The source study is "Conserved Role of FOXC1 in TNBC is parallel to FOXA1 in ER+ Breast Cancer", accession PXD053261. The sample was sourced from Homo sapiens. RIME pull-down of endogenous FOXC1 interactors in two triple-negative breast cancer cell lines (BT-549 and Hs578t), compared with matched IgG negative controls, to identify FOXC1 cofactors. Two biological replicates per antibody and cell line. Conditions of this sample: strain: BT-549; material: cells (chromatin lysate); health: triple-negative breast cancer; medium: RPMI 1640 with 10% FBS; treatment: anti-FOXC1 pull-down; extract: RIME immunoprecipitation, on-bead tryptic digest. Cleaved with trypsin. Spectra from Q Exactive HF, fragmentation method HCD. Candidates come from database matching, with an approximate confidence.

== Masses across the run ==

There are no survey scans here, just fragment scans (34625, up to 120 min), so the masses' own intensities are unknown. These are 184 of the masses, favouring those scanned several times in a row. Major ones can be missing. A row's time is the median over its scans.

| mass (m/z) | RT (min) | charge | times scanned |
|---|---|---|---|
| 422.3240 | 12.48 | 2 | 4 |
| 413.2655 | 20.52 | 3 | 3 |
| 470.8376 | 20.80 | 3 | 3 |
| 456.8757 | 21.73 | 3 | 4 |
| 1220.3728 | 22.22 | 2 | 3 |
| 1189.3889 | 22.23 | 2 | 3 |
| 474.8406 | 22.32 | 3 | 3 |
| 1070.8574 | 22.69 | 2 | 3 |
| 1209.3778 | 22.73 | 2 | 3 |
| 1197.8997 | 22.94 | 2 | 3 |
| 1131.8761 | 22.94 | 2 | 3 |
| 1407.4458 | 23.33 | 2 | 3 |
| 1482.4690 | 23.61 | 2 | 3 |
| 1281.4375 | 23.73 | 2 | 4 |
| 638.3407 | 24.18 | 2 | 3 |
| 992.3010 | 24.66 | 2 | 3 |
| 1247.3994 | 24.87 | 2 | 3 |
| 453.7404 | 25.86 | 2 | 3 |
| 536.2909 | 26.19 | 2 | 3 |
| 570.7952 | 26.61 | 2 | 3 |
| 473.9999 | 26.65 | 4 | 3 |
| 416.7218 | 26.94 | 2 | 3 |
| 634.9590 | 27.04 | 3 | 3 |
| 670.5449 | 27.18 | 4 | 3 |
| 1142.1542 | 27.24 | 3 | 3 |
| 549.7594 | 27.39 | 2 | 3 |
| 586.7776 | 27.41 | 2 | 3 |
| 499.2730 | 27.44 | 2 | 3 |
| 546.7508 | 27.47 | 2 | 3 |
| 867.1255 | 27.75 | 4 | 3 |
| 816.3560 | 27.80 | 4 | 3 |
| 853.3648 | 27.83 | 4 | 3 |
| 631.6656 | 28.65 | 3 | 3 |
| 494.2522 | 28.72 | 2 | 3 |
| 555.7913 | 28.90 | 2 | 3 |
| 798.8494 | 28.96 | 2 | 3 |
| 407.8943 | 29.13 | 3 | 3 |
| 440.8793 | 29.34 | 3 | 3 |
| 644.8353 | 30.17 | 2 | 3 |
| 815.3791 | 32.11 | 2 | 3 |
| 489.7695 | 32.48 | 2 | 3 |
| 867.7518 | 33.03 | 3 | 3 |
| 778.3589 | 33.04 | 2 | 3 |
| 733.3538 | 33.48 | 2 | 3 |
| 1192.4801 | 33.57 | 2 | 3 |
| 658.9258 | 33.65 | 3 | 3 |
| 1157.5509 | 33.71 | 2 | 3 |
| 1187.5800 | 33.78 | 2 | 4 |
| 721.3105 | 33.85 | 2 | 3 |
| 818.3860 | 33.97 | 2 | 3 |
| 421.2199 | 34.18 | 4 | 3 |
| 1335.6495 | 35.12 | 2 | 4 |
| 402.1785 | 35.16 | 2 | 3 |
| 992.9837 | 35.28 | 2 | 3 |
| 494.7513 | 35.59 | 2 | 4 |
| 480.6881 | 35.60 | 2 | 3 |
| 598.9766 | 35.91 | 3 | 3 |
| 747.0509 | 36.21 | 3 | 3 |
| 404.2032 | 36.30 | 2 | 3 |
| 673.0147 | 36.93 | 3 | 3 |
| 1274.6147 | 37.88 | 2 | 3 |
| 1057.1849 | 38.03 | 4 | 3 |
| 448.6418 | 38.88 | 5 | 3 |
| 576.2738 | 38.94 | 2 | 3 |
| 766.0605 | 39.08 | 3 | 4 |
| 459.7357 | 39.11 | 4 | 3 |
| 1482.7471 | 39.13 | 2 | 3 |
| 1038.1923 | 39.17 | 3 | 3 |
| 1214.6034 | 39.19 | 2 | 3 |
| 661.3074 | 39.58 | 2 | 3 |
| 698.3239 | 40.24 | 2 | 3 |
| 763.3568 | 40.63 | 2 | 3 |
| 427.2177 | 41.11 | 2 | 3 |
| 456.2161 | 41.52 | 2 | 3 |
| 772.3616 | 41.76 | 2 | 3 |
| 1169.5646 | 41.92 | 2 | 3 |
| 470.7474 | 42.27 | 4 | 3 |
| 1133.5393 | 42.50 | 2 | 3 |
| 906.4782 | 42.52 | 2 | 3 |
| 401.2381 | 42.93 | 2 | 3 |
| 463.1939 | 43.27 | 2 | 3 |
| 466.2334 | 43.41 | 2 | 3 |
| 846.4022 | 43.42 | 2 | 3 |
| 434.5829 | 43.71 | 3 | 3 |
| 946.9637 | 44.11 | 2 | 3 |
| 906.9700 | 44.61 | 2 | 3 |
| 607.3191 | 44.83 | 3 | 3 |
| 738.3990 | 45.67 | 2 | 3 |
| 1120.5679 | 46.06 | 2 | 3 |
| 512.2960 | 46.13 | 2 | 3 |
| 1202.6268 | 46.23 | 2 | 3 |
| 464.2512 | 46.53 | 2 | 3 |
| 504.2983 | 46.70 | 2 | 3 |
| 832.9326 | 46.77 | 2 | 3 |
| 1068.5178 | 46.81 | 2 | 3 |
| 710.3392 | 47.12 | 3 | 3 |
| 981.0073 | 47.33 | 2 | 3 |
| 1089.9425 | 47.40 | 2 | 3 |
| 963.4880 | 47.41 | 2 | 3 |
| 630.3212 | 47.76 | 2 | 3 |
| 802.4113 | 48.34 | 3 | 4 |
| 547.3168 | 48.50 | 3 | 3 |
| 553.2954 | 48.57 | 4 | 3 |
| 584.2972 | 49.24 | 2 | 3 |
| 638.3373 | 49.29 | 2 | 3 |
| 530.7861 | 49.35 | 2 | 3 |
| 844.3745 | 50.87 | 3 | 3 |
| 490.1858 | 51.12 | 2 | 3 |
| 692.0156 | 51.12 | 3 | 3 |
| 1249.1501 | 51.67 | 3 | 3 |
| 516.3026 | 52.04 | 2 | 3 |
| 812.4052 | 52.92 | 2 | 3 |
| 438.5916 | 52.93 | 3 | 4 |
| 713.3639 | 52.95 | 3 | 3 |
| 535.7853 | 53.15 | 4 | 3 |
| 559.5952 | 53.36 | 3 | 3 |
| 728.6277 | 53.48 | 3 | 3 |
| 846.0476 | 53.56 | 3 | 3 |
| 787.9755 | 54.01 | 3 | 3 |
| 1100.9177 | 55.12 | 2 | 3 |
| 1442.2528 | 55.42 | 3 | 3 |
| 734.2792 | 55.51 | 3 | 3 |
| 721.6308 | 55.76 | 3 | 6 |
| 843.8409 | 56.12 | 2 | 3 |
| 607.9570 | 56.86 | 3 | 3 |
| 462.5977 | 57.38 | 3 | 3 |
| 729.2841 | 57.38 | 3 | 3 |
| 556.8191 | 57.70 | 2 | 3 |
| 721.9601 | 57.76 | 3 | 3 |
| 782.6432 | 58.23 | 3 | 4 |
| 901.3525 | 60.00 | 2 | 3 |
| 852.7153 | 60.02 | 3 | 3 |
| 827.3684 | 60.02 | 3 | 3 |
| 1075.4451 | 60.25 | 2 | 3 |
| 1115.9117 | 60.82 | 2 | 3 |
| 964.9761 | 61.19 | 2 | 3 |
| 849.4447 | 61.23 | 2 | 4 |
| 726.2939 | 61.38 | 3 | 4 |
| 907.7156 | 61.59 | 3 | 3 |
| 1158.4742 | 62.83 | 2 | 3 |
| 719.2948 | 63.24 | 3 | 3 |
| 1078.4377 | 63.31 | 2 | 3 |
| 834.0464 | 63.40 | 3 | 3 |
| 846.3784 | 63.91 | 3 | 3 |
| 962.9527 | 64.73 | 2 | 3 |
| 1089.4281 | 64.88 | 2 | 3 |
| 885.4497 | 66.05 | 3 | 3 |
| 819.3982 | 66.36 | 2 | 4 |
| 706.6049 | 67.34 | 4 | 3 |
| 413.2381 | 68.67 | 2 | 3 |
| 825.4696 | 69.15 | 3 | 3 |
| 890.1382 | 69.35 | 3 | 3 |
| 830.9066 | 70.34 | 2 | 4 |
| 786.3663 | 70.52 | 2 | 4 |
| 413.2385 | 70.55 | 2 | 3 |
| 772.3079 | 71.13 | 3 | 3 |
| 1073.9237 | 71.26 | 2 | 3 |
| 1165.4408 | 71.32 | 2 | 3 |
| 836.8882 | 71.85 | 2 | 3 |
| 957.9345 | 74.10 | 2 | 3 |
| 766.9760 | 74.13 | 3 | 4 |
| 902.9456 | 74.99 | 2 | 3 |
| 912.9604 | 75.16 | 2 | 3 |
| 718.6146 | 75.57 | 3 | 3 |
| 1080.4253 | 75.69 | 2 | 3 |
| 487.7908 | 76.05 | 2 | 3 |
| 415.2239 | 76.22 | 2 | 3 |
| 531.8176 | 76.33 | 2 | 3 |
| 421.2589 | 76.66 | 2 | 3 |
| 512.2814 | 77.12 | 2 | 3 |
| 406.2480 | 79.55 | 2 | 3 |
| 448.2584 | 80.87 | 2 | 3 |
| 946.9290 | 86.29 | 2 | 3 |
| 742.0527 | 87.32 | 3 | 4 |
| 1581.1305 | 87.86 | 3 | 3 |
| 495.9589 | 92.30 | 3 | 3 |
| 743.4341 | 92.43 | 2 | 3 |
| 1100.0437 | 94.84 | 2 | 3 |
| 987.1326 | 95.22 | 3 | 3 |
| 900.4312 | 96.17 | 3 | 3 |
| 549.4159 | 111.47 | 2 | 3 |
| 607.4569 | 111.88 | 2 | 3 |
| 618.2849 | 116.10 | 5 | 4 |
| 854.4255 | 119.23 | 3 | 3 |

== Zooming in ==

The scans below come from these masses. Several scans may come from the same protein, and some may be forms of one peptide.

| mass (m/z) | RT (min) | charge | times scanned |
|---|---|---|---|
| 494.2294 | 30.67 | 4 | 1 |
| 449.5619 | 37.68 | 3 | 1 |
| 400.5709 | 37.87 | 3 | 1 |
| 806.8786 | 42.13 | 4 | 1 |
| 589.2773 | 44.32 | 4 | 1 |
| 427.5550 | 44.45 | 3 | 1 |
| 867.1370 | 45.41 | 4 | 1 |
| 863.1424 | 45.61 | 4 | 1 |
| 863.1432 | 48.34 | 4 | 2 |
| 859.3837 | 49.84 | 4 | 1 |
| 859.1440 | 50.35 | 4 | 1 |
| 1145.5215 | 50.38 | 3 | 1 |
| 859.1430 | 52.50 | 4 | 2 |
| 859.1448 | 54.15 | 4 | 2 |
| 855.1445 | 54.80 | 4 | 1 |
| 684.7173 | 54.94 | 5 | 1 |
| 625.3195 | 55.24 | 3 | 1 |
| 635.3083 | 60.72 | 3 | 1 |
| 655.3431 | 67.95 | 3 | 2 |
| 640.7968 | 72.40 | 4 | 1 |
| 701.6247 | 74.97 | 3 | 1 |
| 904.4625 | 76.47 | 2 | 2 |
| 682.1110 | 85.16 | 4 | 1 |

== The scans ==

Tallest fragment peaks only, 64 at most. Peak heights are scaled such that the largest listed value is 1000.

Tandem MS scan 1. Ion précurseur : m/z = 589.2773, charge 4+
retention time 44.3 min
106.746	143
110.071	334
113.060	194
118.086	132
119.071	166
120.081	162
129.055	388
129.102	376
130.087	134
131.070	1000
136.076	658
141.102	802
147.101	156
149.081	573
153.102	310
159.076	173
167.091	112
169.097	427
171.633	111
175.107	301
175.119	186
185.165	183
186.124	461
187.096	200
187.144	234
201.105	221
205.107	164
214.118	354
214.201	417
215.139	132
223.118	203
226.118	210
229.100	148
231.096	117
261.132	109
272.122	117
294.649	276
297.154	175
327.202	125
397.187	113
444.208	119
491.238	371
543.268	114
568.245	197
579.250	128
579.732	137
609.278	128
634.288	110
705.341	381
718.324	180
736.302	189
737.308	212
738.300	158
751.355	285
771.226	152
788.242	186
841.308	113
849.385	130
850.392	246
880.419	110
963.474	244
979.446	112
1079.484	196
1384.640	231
Ions assigned: 110.071 H immonium, 136.076 Y immonium, 141.102 a(2), 169.097 b(2), 175.119 y(1), 294.649 y(6)^2, 397.187 b(4), 491.238 y(5), 634.288 internal PAHAEQ, 751.355 y(7), 979.446 y(18)^2, 1079.484 y(10), 1384.640 y(13)
What it could be: {"PAPMSVYSHPAHAEQYPGGMAR": "fairly high, 90%"}

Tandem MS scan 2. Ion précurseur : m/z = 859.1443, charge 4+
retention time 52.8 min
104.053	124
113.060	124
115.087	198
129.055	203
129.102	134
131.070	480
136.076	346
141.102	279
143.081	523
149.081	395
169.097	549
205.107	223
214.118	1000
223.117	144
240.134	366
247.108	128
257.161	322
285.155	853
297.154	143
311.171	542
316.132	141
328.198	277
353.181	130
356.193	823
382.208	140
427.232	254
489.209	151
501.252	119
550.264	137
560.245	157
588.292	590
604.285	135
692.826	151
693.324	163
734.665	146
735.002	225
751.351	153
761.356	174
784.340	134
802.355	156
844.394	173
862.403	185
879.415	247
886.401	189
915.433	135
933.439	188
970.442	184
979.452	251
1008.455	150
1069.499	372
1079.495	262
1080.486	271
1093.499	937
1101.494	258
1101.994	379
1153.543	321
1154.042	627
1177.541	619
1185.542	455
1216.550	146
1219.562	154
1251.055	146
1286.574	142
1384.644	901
Compared with scan 1, this peptide measures about 1079.47 Da heavier. Shared peaks include scan 1's y(7), y(10), y(13) and y(18)^2.
Ions assigned: 104.053 M immonium, 115.087 a(2), 136.076 Y immonium, 141.102 internal PA-CO, 143.081 b(2), 169.097 internal PA, 214.118 b(3), 257.161 a(4), 285.155 b(4), 316.132 internal APM[+15.9949], 328.198 a(5), 356.193 b(5), 427.232 b(6), 588.292 y(6), 692.826 y(13)^2, 693.324 y(13)^2 iso1, 734.665 y(20)^3, 735.002 y(20)^3 iso1, 751.351 y(7), 761.356 b(10), 844.394 b(11)-H2O, 862.403 b(11), 879.415 y(8), 886.401 y(16)^2, 915.433 b(12)-H2O, 933.439 b(12), 970.442 y(18)-H2O^2, 979.452 y(18)^2, 1008.455 y(9), 1069.499 y(20)-CH4SO^2, 1079.495 y(10), 1101.494 y(20)^2, 1101.994 y(20)^2 iso1, 1153.543 y(22)-CH4SO^2, 1154.042 y(22)-CH4SO^2 iso1, 1185.542 y(22)^2, 1216.550 y(11), 1251.055 y(23)^2, 1286.574 y(24)^2, 1384.644 y(13)
What it could be: {"AAAAAAGGGYTAMPAPM[+15.9949]SVYSHPAHAEQYPGGMAR": "fairly high, 90%", "AAAAAAGGGYTAM[+15.9949]PAPMSVYSHPAHAEQYPGGMAR": "very low, 5%"}
Positional isomers that this scan does not fully resolve.

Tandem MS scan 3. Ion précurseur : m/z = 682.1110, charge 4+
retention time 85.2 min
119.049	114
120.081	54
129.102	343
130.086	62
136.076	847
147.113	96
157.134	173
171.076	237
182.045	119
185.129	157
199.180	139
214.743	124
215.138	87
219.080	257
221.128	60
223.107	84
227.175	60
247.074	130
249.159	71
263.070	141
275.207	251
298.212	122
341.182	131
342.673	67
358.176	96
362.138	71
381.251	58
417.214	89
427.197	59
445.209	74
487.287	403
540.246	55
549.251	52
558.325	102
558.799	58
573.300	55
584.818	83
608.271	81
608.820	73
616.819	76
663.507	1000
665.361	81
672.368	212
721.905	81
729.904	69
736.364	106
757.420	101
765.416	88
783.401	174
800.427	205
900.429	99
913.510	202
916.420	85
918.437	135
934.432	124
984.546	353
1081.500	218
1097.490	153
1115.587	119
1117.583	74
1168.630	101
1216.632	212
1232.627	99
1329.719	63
Ions assigned: 129.102 y(1)-H2O, 130.086 y(1)-NH3, 136.076 Y immonium, 147.113 y(1), 157.134 internal IA-CO, 185.129 internal IA, 199.180 internal LI-CO, 215.138 internal IT, 227.175 internal LI, 263.070 b(2), 275.207 y(2), 298.212 internal IAL, 341.182 internal PDK, 342.673 b(6)^2, 358.176 internal PPY, 362.138 b(3), 417.214 internal ITMA, 445.209 internal PPYS, 487.287 y(4), 540.246 b(9)-H2O^2, 549.251 b(9)^2, 558.325 y(5), 608.271 internal PPYSY, 608.820 y(11)^2, 665.361 y(12)^2, 672.368 y(6), 721.905 y(13)^2, 757.420 y(14)^2, 783.401 y(7)-NH3, 800.427 y(7), 913.510 y(8), 916.420 b(8)-H2O, 934.432 b(8), 984.546 y(9), 1097.490 b(9), 1115.587 y(10), 1216.632 y(11), 1329.719 y(12)
What it could be: {"DM[+15.9949]VKPPYSYIALITMAIQNAPDKK as its M+2 isotope": "high, 98%"}

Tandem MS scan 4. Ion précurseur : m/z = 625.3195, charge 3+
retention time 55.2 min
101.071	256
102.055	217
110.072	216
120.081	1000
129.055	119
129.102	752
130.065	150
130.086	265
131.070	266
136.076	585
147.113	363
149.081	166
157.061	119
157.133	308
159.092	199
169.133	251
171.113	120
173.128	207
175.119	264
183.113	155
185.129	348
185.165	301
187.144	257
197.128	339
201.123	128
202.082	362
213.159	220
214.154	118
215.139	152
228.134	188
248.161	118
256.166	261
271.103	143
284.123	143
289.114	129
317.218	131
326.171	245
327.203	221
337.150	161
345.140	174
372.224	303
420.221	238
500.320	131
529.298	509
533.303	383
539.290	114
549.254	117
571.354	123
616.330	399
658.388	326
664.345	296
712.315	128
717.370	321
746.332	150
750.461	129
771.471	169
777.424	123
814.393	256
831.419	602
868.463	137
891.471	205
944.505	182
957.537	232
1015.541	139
Ions assigned: 101.071 Q immonium, 102.055 E immonium, 129.102 y(1)-H2O, 130.086 y(1)-NH3, 147.113 y(1), 202.082 b(2), 271.103 b(3)-H2O, 284.123 internal PDA, 289.114 b(3), 317.218 y(3), 345.140 internal SEQ, 529.298 y(5), 616.330 y(6), 746.332 b(7), 814.393 y(8)-NH3, 831.419 y(8), 944.505 y(9), 1015.541 y(10)
What it could be: {"SNSLSEQLAINTSPDAVK": "high, 99%"}

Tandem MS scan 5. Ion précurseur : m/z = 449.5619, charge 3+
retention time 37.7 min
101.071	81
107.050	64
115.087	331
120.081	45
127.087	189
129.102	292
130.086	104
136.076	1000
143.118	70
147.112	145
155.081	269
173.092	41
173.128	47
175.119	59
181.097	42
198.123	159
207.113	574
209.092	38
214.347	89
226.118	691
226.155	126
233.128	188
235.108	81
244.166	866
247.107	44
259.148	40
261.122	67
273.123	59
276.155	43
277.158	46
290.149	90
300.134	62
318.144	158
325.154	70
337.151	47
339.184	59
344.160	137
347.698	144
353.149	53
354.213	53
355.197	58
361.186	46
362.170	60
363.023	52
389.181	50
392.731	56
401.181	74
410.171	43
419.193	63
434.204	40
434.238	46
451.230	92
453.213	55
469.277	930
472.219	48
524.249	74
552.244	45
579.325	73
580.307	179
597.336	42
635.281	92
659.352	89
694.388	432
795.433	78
Ions assigned: 101.071 Q immonium, 127.087 internal GP-CO, 129.102 y(1)-H2O, 130.086 y(1)-NH3, 136.076 Y immonium, 147.112 y(1), 155.081 internal GP, 198.123 internal PQ-CO, 207.113 a(2), 226.118 internal PQ, 226.155 y(2)-H2O, 233.128 internal PY-CO, 235.108 b(2), 244.166 y(2), 261.122 internal PY, 318.144 internal YGP, 339.184 y(6)-NH3^2, 344.160 internal PYT-H2O, 347.698 y(6)^2, 354.213 y(3)-H2O, 355.197 y(3)-NH3, 361.186 a(4), 362.170 internal PYT, 389.181 b(4), 419.193 internal GPYT, 451.230 internal PQPQ, 469.277 y(4), 524.249 a(5), 552.244 b(5), 580.307 y(5)-NH3, 597.336 y(5), 635.281 b(6)-H2O, 694.388 y(6), 795.433 y(7)
What it could be: {"AYGPYTPQPQPK": "high, 99%"}

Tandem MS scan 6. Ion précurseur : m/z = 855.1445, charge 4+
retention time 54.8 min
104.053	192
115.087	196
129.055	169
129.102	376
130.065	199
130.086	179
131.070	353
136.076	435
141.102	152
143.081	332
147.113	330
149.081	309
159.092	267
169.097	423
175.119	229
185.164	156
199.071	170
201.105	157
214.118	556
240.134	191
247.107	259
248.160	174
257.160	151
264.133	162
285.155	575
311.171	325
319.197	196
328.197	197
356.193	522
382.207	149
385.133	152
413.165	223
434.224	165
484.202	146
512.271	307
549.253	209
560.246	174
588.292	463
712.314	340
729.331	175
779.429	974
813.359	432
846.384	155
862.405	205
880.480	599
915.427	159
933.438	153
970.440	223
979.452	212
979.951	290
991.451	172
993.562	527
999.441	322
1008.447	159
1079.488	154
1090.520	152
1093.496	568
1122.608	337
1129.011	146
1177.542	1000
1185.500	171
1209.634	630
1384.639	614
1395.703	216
Compared with scan 2, the neutral mass is about 16.00 Da lighter. Shared peaks include that scan's b(5), b(11), b(12), y(6), y(9), y(10), y(13) and y(18)^2. Shifted by that mass, divided by the ion's charge: scan 2's y(20)^2 to 1093.496, y(20)^3 to 729.331, y(22)^2 to 1177.542.
Ions assigned: 104.053 M immonium, 115.087 a(2), 136.076 Y immonium, 143.081 b(2), 175.119 y(1), 214.118 b(3), 257.160 a(4), 285.155 b(4), 328.197 a(5), 356.193 b(5), 588.292 y(6), 729.331 y(20)^3, 862.405 b(11), 915.427 b(12)-H2O, 933.438 b(12), 970.440 y(18)-H2O^2, 979.452 y(18)^2, 979.951 y(18)^2 iso1, 1008.447 y(9), 1079.488 y(10), 1093.496 y(20)^2, 1129.011 y(21)^2, 1177.542 y(22)^2, 1384.639 y(13)
What it could be: {"AAAAAAGGGYTAMPAPMSVYSHPAHAEQYPGGMAR": "fairly high, 90%"}

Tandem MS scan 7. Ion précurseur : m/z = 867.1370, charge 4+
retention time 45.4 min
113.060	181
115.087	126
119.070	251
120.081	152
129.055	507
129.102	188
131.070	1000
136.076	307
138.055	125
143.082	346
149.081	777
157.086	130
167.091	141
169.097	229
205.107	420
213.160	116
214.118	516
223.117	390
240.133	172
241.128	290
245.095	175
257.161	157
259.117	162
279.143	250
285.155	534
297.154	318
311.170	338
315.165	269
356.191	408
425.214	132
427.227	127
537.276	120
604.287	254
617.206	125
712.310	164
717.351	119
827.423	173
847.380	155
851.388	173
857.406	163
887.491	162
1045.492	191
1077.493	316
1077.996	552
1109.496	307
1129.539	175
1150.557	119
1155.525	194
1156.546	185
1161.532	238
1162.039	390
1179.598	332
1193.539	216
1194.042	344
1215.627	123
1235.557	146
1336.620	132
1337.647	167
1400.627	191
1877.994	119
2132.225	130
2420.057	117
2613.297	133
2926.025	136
Ions assigned: 115.087 a(2), 136.076 Y immonium, 143.082 b(2), 214.118 b(3), 257.161 a(4), 285.155 b(4), 356.191 b(5), 427.227 b(6), 604.287 y(6), 1161.532 b(14), 1400.627 y(13)
What it could be: {"AAAAAAGGGYTAMPAPM[+31.9898]SVYSHPAHAEQYPGGM[+15.9949]AR": "very low, 15%", "AAAAAAGGGYTAMPAPM[+31.9898]SVYSHPAHAEQYP[+15.9949]GGMAR": "very low, 10%"}
Positional isomers that this scan does not fully resolve.

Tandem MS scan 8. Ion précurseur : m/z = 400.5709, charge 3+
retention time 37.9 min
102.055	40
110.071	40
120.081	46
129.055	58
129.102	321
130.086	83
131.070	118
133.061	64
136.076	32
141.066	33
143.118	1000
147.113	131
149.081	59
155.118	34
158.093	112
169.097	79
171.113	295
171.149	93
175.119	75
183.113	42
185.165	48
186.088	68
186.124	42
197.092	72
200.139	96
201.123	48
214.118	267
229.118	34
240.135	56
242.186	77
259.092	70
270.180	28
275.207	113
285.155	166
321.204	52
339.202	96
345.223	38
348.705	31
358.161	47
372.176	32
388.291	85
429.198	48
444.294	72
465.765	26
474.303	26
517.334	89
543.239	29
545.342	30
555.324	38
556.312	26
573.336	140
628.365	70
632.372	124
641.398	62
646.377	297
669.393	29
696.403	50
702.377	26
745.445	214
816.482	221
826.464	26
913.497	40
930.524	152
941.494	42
Ions assigned: 102.055 E immonium, 143.118 a(2), 158.093 y(1)-NH3, 171.113 b(2), 175.119 y(1), 214.118 internal AAA, 285.155 internal AAAA, 556.312 b(7), 745.445 y(6), 816.482 y(7)
What it could be: {"VAAAAATEARLR": "low, 55%"}

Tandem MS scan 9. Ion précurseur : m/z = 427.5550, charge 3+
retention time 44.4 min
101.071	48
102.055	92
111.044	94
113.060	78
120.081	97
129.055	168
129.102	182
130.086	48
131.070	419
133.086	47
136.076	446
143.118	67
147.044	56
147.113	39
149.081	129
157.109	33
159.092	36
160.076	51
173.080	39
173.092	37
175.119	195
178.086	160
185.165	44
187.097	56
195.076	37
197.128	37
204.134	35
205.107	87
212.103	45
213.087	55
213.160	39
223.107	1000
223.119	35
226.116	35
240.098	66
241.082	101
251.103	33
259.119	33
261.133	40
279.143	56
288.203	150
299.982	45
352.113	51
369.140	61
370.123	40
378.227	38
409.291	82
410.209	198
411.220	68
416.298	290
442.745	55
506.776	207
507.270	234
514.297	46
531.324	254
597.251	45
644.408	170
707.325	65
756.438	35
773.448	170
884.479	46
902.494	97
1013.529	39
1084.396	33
Ions assigned: 101.071 Q immonium, 102.055 E immonium, 136.076 Y immonium, 157.109 y(1)-H2O, 175.119 y(1), 223.107 a(2), 251.103 b(2), 288.203 y(2), 378.227 y(6)-H2O^2, 416.298 y(3), 442.745 y(7)-H2O^2, 506.776 y(8)-H2O^2, 507.270 y(8)-NH3^2, 514.297 y(4)-NH3, 531.324 y(4), 644.408 y(5), 773.448 y(6), 884.479 y(7)-H2O, 902.494 y(7), 1013.529 y(8)-NH3
What it could be: {"SYQEELDKLR": "high, 99%"}

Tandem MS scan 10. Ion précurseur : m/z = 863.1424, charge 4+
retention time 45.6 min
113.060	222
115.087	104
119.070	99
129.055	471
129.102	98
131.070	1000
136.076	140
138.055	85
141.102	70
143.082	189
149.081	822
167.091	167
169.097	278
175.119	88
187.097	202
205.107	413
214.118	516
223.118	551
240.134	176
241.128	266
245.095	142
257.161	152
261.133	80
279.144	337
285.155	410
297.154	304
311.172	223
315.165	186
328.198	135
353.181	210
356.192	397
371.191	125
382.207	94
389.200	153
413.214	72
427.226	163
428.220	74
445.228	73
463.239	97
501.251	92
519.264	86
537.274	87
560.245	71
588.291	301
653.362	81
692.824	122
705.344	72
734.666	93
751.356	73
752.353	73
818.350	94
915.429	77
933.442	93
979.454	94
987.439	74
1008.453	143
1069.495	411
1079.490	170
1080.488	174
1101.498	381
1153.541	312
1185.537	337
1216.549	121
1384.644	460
Against scan 2, the neutral mass is about 15.99 Da heavier. Shared peaks include scan 2's y(10), y(11), y(13), y(13)^2, y(18)^2, y(20)^2, y(20)^3 and y(22)^2.
Ions assigned: 115.087 a(2), 136.076 Y immonium, 143.082 b(2), 175.119 y(1), 214.118 b(3), 257.161 a(4), 285.155 b(4), 328.198 a(5), 356.192 b(5), 427.226 b(6), 588.291 y(6), 692.824 y(13)^2, 734.666 y(20)^3, 751.356 y(7), 752.353 y(14)-H2O^2, 915.429 b(12)-H2O, 933.442 b(12), 979.454 y(18)^2, 1008.453 y(9), 1069.495 y(20)-CH4SO^2, 1079.490 y(10), 1080.488 b(13), 1101.498 y(20)^2, 1153.541 y(22)-CH4SO^2, 1185.537 y(22)^2, 1216.549 y(11), 1384.644 y(13)
What it could be: {"AAAAAAGGGYTAM[+15.9949]PAPM[+15.9949]SVYSHPAHAEQYPGGMAR": "fairly high, 90%"}

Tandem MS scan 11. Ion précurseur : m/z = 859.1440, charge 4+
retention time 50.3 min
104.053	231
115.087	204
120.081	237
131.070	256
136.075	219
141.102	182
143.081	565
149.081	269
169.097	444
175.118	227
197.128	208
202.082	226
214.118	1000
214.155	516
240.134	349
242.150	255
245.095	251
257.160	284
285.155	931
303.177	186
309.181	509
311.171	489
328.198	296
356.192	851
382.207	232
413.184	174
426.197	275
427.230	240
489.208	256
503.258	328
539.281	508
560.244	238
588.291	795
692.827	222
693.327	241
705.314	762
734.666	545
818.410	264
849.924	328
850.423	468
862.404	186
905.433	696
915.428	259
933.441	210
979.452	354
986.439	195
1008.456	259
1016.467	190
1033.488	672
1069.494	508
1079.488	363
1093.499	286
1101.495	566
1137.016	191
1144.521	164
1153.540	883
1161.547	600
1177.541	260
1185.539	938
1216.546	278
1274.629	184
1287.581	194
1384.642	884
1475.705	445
Same precursor as scan 2, but 2 min earlier. Recurring here: that scan's y(10), y(11), y(13), y(13)^2, y(18)^2, y(20)^2, y(20)^3 and y(22)^2.
Ions assigned: 104.053 M immonium, 115.087 a(2), 136.075 Y immonium, 141.102 internal PA-CO, 143.081 b(2), 169.097 internal PA, 175.118 y(1), 214.118 b(3), 245.095 internal PM[+15.9949], 257.160 a(4), 285.155 b(4), 328.198 a(5), 356.192 b(5), 413.184 internal PAPM[+15.9949], 427.230 b(6), 588.291 y(6), 692.827 y(13)^2, 693.327 y(13)^2 iso1, 734.666 y(20)^3, 862.404 b(11), 915.428 b(12)-H2O, 933.441 b(12), 979.452 y(18)^2, 1008.456 y(9), 1069.494 y(20)-CH4SO^2, 1079.488 y(10), 1101.495 y(20)^2, 1137.016 y(21)^2, 1153.540 y(22)-CH4SO^2, 1185.539 y(22)^2, 1216.546 y(11), 1287.581 y(12), 1384.642 y(13)
What it could be: {"AAAAAAGGGYTAMPAPM[+15.9949]SVYSHPAHAEQYPGGMAR": "high, 98%"}
Probable second peptide in the scan: QISNLQQSISDAEQR, charge 2, m/z 858.93; its peaks: 242.150 b(2), 303.177 y(2), 503.258 y(4), 705.314 y(6), 905.433 y(8), 1033.488 y(9), 1161.547 y(10), 1274.629 y(11), 1475.705 y(13)

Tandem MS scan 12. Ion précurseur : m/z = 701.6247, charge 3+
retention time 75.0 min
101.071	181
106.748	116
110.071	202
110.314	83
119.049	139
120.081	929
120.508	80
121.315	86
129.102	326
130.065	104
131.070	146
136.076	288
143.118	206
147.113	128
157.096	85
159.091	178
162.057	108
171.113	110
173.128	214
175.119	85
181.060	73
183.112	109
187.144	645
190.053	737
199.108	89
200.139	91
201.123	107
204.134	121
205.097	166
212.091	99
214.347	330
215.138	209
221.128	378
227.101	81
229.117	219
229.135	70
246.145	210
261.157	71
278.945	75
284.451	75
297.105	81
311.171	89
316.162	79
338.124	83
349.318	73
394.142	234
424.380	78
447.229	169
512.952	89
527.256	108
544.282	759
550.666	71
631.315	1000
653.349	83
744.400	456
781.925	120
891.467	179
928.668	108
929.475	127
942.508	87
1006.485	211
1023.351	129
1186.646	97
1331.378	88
Ions assigned: 120.081 F immonium, 162.057 a(1), 173.128 internal LS-CO, 175.119 y(1), 183.112 internal LS-H2O, 190.053 b(1), 201.123 internal LS, 205.097 internal FG, 261.157 internal FL, 316.162 y(7)^2, 394.142 b(3), 447.229 y(5), 527.256 y(6)-NH3, 544.282 y(6), 631.315 y(7), 744.400 y(8), 891.467 y(9), 1006.485 y(10)
What it could be: {"[+42.0106]-M[+15.9949]FGAGDEDDTDFLSPSGGAR": "fairly high, 90%"}

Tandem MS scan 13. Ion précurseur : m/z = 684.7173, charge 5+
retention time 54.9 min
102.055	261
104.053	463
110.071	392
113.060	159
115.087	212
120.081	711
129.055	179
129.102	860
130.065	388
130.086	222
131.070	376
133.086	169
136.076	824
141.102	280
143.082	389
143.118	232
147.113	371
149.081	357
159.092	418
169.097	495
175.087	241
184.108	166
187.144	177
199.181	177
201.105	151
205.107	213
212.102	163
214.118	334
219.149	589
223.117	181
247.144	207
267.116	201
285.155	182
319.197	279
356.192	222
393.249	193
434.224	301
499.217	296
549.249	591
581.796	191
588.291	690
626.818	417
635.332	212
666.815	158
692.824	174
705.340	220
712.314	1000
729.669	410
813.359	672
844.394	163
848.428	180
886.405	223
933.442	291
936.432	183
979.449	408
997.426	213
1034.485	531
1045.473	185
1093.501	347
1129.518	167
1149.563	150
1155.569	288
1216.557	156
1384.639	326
Ions assigned: 102.055 E immonium, 104.053 M immonium, 110.071 H immonium, 115.087 a(2), 136.076 Y immonium, 143.082 b(2), 212.102 internal PGG, 214.118 b(3), 285.155 b(4), 356.192 b(5), 588.291 y(6), 692.824 y(13)^2, 844.394 b(11)-H2O, 886.405 y(16)^2, 933.442 b(12), 979.449 y(18)^2, 1093.501 y(20)^2, 1216.557 y(11), 1384.639 y(13)
What it could be: {"AAAAAAGGGYTAMPAPMSVYSHPAHAEQYPGGMAR as its M+2 isotope": "fairly high, 90%"}

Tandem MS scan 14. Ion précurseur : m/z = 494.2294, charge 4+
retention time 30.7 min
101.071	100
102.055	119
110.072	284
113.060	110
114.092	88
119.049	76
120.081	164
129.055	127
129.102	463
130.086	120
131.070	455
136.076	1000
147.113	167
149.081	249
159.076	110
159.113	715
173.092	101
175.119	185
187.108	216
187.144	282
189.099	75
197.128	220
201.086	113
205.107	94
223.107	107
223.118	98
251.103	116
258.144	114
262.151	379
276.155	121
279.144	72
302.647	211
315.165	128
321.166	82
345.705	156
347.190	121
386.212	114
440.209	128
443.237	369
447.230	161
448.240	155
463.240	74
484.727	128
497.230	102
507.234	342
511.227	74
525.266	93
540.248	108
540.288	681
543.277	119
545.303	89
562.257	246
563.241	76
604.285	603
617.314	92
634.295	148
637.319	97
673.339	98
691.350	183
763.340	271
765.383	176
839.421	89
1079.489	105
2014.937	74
Ions assigned: 101.071 Q immonium, 102.055 E immonium, 110.072 H immonium, 136.076 Y immonium, 159.113 a(2), 175.119 y(1), 187.108 b(2), 302.647 y(6)^2, 386.212 y(4)-CH4SO, 440.209 b(8)^2, 443.237 y(5)-CH4SO, 507.234 y(5), 540.248 b(10)^2, 540.288 y(6)-CH4SO, 604.285 y(6), 634.295 internal PAHAEQ, 1079.489 b(10)
What it could be: {"SVYSHPAHAEQYPGGM[+15.9949]AR": "fairly high, 90%"}

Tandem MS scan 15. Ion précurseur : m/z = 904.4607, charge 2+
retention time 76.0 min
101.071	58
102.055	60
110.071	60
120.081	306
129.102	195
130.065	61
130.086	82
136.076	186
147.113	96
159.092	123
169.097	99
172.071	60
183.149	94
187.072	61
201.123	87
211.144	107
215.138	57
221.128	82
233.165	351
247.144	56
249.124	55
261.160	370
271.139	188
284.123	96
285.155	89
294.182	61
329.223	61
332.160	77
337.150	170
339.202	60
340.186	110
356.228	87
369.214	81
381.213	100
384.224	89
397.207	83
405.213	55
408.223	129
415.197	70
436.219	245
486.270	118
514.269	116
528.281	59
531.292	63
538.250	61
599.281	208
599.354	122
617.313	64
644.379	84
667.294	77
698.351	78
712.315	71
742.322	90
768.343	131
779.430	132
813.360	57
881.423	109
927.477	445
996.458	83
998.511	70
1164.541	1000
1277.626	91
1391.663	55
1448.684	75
Ions assigned: 102.055 E immonium, 120.081 F immonium, 129.102 y(1)-H2O, 130.086 y(1)-NH3, 147.113 y(1), 169.097 internal PA, 172.071 internal GN, 183.149 internal LP-CO, 187.072 internal AD, 211.144 internal LP, 215.138 internal IT, 233.165 a(2), 247.144 internal FV, 261.160 b(2), 271.139 internal VGN, 284.123 internal PAD, 285.155 internal GNL, 294.182 y(2), 384.224 internal VGNL, 397.207 internal LPAD, 405.213 y(3)-H2O, 514.269 b(5)-NH3, 531.292 b(5), 538.250 y(4), 644.379 b(6), 667.294 y(5), 768.343 y(6), 881.423 y(7), 996.458 y(8), 1164.541 y(10), 1277.626 y(11), 1391.663 y(12), 1448.684 y(13)
What it could be: {"LFVGNLPADITEDEFK": "high, 99%"}

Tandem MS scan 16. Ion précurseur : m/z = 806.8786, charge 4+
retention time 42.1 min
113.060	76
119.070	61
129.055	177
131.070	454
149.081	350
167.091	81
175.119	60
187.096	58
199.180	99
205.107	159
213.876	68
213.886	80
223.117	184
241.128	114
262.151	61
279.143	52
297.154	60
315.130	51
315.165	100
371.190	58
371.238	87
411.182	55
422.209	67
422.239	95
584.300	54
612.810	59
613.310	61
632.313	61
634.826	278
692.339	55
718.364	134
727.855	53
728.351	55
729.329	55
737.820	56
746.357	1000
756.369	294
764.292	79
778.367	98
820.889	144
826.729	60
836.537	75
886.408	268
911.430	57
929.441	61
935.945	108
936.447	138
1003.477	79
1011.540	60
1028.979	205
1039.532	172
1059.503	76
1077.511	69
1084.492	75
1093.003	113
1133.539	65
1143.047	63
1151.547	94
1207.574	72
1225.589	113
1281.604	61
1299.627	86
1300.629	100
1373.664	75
Ions assigned: 119.070 b(2)-NH3^2, 175.119 y(1), 315.130 internal QGE, 371.238 y(3), 422.209 b(7)^2, 422.239 internal PPVQ, 584.300 b(10)^2, 612.810 b(11)^2, 613.310 b(11)^2 iso1, 632.313 b(5), 634.826 y(12)^2, 692.339 y(13)^2, 718.364 a(6), 727.855 y(14)^2, 728.351 b(6)-H2O, 729.329 b(6)-NH3, 746.357 b(6), 756.369 y(15)^2, 820.889 y(16)^2, 826.729 y(24)^3, 886.408 y(17)^2, 935.945 y(18)^2, 936.447 y(18)^2 iso1, 1011.540 a(9), 1028.979 y(20)^2, 1039.532 b(9), 1084.492 y(21)-NH3^2, 1093.003 y(21)^2, 1133.539 y(22)-H2O^2, 1207.574 b(11)-NH3
What it could be: {"RPQYSNPPVQGEVMEGADNQGAGEQGRPVR as its M+1 isotope": "fairly high, 85%", "RPQYSNPPVQ[+0.9840]GEVMEGADNQGAGEQGRPVR": "very low, 5%"}
The 1 Da shift has two readings: isotope or deamidation.

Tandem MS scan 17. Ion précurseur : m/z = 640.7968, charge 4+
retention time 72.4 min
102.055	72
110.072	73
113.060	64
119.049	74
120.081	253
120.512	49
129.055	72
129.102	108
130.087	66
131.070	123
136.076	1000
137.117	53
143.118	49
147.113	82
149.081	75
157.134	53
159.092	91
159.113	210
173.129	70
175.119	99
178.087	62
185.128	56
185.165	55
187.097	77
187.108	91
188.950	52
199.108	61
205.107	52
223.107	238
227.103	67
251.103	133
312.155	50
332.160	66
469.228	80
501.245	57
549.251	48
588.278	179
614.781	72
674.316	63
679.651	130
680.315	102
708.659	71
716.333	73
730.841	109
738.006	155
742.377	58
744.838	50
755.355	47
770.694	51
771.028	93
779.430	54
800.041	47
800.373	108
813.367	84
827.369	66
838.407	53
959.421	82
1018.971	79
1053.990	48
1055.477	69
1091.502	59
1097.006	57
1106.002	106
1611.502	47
Ions assigned: 136.076 Y immonium, 175.119 y(1), 223.107 a(2), 251.103 b(2), 332.160 b(3)-H2O, 501.245 y(3), 588.278 y(4), 716.333 y(5), 813.367 y(14)^2, 1018.971 y(18)^2, 1097.006 y(20)-H2O^2, 1106.002 y(20)^2
What it could be: {"YSVSSPNSLGVVPYLGGEQSYYR with a calcium ion in place of two protons (+37.947 Da); the site is not settled": "low, 40%"}

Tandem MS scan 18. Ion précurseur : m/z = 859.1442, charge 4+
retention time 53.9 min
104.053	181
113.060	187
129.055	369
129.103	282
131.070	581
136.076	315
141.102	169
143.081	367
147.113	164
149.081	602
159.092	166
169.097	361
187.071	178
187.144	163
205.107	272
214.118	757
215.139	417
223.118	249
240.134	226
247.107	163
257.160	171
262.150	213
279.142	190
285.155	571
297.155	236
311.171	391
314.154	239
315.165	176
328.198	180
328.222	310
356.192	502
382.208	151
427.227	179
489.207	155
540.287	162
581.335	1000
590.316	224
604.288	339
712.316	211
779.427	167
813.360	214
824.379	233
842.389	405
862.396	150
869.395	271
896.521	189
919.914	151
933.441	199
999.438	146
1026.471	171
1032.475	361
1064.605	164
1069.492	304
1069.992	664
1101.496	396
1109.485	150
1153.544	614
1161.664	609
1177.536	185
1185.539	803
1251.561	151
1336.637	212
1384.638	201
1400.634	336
Same precursor as scan 2. A modification may sit on another residue here, which would move the fragments between the two sites. The peaks in common include that scan's b(2), b(3), b(4), b(5), b(6), b(11), b(12) and y(22)^2.
Ions assigned: 104.053 M immonium, 136.076 Y immonium, 143.081 b(2), 214.118 b(3), 257.160 a(4), 285.155 b(4), 328.198 a(5), 356.192 b(5), 427.227 b(6), 540.287 y(6)-CH4SO, 604.288 y(6), 862.396 b(11), 933.441 b(12), 1153.544 y(22)-CH4SO^2, 1185.539 y(22)^2, 1336.637 y(13)-CH4SO, 1400.634 y(13)
What it could be: {"AAAAAAGGGYTAMPAPMSVYSHPAHAEQYPGGM[+15.9949]AR": "fairly high, 85%"}

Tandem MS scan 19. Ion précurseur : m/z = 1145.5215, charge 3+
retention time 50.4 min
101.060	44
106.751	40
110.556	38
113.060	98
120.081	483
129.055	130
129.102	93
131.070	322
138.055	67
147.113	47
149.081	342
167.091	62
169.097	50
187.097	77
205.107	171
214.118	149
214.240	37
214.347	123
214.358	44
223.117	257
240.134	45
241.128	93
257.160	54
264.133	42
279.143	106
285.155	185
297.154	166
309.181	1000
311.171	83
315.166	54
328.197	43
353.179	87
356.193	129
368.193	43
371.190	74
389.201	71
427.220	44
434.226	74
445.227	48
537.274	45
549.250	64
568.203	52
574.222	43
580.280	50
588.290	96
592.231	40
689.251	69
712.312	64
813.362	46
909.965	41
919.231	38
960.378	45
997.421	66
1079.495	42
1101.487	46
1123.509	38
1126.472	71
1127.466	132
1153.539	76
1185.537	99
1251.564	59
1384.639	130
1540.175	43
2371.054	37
Ions assigned: 214.118 b(3), 257.160 a(4), 285.155 b(4), 328.197 a(5), 356.193 b(5), 580.280 b(9)-H2O, 588.290 y(6), 1079.495 y(10), 1101.487 y(20)^2, 1153.539 y(22)-CH4SO^2, 1185.537 y(22)^2, 1384.639 y(13)
What it could be: {"AAAAAAGGGYTAMPAPM[+15.9949]SVYSHPAHAEQYPGGMAR as its M+1 isotope": "medium, 80%"}

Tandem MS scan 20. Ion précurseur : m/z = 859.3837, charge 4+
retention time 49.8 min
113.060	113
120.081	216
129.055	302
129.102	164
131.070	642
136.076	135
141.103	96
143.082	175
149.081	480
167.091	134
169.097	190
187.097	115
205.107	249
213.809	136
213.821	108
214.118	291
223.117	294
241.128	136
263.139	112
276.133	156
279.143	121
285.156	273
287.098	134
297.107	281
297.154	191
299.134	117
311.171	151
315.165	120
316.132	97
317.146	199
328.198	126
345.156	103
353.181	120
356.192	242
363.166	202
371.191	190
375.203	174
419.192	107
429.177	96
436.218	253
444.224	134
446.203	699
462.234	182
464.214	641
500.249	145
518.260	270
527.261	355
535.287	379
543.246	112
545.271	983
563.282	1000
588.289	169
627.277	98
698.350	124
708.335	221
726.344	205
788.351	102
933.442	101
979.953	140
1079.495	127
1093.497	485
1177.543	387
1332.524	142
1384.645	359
Ions assigned: 136.076 Y immonium, 143.082 b(2), 214.118 b(3), 285.156 b(4), 328.198 a(5), 356.192 b(5), 588.289 y(6), 933.442 b(12), 1079.495 y(10), 1093.497 y(20)^2, 1177.543 b(14), 1384.645 y(13)
What it could be: {"AAAAAAGGGYTAM[+15.9949]PAPMSVYSHPAHAEQYPGGMAR as its M+1 isotope": "very low, 35%"}

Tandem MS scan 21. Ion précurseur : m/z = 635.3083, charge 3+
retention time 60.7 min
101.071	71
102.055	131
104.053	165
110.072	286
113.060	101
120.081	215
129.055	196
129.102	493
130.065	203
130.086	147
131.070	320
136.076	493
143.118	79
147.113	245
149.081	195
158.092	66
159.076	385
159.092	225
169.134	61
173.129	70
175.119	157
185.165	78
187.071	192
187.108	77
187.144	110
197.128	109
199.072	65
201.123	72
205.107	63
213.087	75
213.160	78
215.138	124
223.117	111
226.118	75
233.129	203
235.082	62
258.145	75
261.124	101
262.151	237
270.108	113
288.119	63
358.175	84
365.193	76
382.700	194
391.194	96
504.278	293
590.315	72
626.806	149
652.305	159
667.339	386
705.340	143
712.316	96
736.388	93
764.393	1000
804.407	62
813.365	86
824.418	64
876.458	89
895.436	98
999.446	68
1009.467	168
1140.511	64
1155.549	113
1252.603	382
Ions assigned: -
What it could be: no reliable match

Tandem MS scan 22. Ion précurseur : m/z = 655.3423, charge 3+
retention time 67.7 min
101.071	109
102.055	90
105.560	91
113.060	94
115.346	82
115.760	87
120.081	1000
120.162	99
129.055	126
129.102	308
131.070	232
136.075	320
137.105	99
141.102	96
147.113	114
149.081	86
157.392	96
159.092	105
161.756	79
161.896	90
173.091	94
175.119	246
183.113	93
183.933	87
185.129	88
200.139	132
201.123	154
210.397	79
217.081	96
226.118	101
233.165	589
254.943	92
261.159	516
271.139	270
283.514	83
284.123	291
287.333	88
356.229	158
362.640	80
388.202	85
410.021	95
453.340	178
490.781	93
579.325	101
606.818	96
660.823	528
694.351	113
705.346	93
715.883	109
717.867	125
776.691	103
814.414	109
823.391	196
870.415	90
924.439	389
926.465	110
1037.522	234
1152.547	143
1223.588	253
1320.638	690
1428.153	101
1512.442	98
Against scan 15, the neutral mass is about 156.10 Da heavier. The peaks in common include scan 15's b(2). Shifted by that mass: scan 15's y(4) to 694.351 (y(5) here), y(5) to 823.391 (y(6) here), y(6) to 924.439 (y(7) here), y(7) to 1037.522 (y(8) here), y(8) to 1152.547 (y(9) here).
Ions assigned: 102.055 E immonium, 120.081 F immonium, 175.119 y(1), 233.165 a(2), 261.159 b(2), 271.139 internal VGN, 284.123 internal PAD, 579.325 y(4), 660.823 y(11)^2, 694.351 y(5), 823.391 y(6), 924.439 y(7), 1037.522 y(8), 1152.547 y(9), 1223.588 y(10), 1320.638 y(11)
What it could be: {"LFVGNLPADITEDEFKR": "high, 99%"}

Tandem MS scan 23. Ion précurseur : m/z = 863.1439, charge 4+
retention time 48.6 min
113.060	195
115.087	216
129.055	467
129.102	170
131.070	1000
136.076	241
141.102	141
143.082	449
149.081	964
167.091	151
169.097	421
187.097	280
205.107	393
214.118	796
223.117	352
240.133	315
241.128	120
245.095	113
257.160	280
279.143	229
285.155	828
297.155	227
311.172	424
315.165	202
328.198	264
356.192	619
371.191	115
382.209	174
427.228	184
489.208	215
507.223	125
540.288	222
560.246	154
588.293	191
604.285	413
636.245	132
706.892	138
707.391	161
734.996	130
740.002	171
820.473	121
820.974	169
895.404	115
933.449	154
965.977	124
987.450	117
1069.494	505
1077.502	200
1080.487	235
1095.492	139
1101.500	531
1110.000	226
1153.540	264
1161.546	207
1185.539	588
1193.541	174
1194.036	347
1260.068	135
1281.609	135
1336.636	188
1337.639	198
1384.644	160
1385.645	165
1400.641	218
The same precursor as scan 10, but 3 min later. A modification may sit on another residue here, which would move the fragments between the two sites. Recurring here: scan 10's b(3), b(4), b(5), b(6), b(12), b(13), y(20)^2 and y(22)^2.
Ions assigned: 115.087 a(2), 136.076 Y immonium, 143.082 b(2), 214.118 b(3), 257.160 a(4), 285.155 b(4), 328.198 a(5), 356.192 b(5), 427.228 b(6), 540.288 y(6)-CH4SO, 604.285 y(6), 895.404 y(8), 933.449 b(12), 987.450 y(18)^2, 1069.494 y(20)-CH4SO^2, 1080.487 b(13), 1095.492 y(10), 1101.500 y(20)^2, 1153.540 y(22)-CH4SO^2, 1185.539 y(22)^2, 1336.636 y(13)-CH4SO, 1337.639 y(13)-CH4SO iso1, 1400.641 y(13)
What it could be: {"AAAAAAGGGYTAM[+15.9949]PAPMSVYSHPAHAEQYPGGM[+15.9949]AR": "fairly high, 85%"}

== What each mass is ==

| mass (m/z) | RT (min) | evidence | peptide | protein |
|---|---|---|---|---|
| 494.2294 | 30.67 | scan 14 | SVYSHPAHAEQYPGGM[+15.9949]AR | FOXC1 |
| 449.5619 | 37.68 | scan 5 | AYGPYTPQPQPK | FOXC1 |
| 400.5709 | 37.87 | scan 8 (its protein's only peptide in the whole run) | VAAAAATEARLR (uncertain) | ATRN, if the peptide is right (rests on one peptide) |
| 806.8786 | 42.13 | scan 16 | RPQYSNPPVQGEVMEGADNQGAGEQGRPVR as its M+1 isotope | YBX1 |
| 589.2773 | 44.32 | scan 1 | PAPMSVYSHPAHAEQYPGGMAR | FOXC1 |
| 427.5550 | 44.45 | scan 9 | SYQEELDKLR | FKBP15 |
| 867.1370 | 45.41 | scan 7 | AAAAAAGGGYTAMPAPM[+31.9898]SVYSHPAHAEQYPGGM[+15.9949]AR (only a guess) | FOXC1, if the peptide is right |
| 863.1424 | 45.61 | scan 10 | AAAAAAGGGYTAM[+15.9949]PAPM[+15.9949]SVYSHPAHAEQYPGGMAR | FOXC1 |
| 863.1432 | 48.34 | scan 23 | AAAAAAGGGYTAM[+15.9949]PAPMSVYSHPAHAEQYPGGM[+15.9949]AR | FOXC1 |
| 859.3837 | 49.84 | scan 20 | AAAAAAGGGYTAM[+15.9949]PAPMSVYSHPAHAEQYPGGMAR as its M+1 isotope (only a guess) | FOXC1, if the peptide is right |
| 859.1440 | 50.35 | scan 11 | AAAAAAGGGYTAMPAPM[+15.9949]SVYSHPAHAEQYPGGMAR | FOXC1 |
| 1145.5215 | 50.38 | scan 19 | AAAAAAGGGYTAMPAPM[+15.9949]SVYSHPAHAEQYPGGMAR as its M+1 isotope (uncertain) | FOXC1, if the peptide is right |
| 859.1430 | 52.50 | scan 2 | AAAAAAGGGYTAMPAPM[+15.9949]SVYSHPAHAEQYPGGMAR (site uncertain) | FOXC1 |
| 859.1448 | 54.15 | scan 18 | AAAAAAGGGYTAMPAPMSVYSHPAHAEQYPGGM[+15.9949]AR | FOXC1 |
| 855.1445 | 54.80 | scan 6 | AAAAAAGGGYTAMPAPMSVYSHPAHAEQYPGGMAR | FOXC1 |
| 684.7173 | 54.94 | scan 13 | AAAAAAGGGYTAMPAPMSVYSHPAHAEQYPGGMAR as its M+2 isotope | FOXC1 |
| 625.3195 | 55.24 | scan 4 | SNSLSEQLAINTSPDAVK | FKBP15 |
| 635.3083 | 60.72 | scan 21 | unlabelled | - |
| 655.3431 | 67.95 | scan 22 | LFVGNLPADITEDEFKR | SFPQ |
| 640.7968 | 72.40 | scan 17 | YSVSSPNSLGVVPYLGGEQSYYR with a calcium ion in place of two protons (+37.947 Da); the site is not settled (only a guess) | FOXC1, if the peptide is right |
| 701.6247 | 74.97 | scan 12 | [+42.0106]-M[+15.9949]FGAGDEDDTDFLSPSGGAR | FKBP15 |
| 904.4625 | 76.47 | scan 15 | LFVGNLPADITEDEFK | SFPQ |
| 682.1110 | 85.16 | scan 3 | DM[+15.9949]VKPPYSYIALITMAIQNAPDKK as its M+2 isotope | FOXC1 |

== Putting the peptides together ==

- Scans 1, 2, 3, 5, 6, 10, 11, 13, 14, 18 and 23: 5 peptides of Forkhead box protein C1 (FOXC1, Q12948). These scans cover residues 28-98 of its 553 residues. Scans 7, 17, 19 and 20 may belong here too.
- Scans 4, 9 and 12: 3 peptides of FK506-binding protein 15 (FKBP15, Q5T1M5). These scans cover residues 1-20, 344-361 and 767-776 of its 1219 residues.
- Scans 15 and 22: 2 peptides of Splicing factor, proline- and glutamine-rich (SFPQ, P23246). These scans cover residues 299-315 of its 707 residues.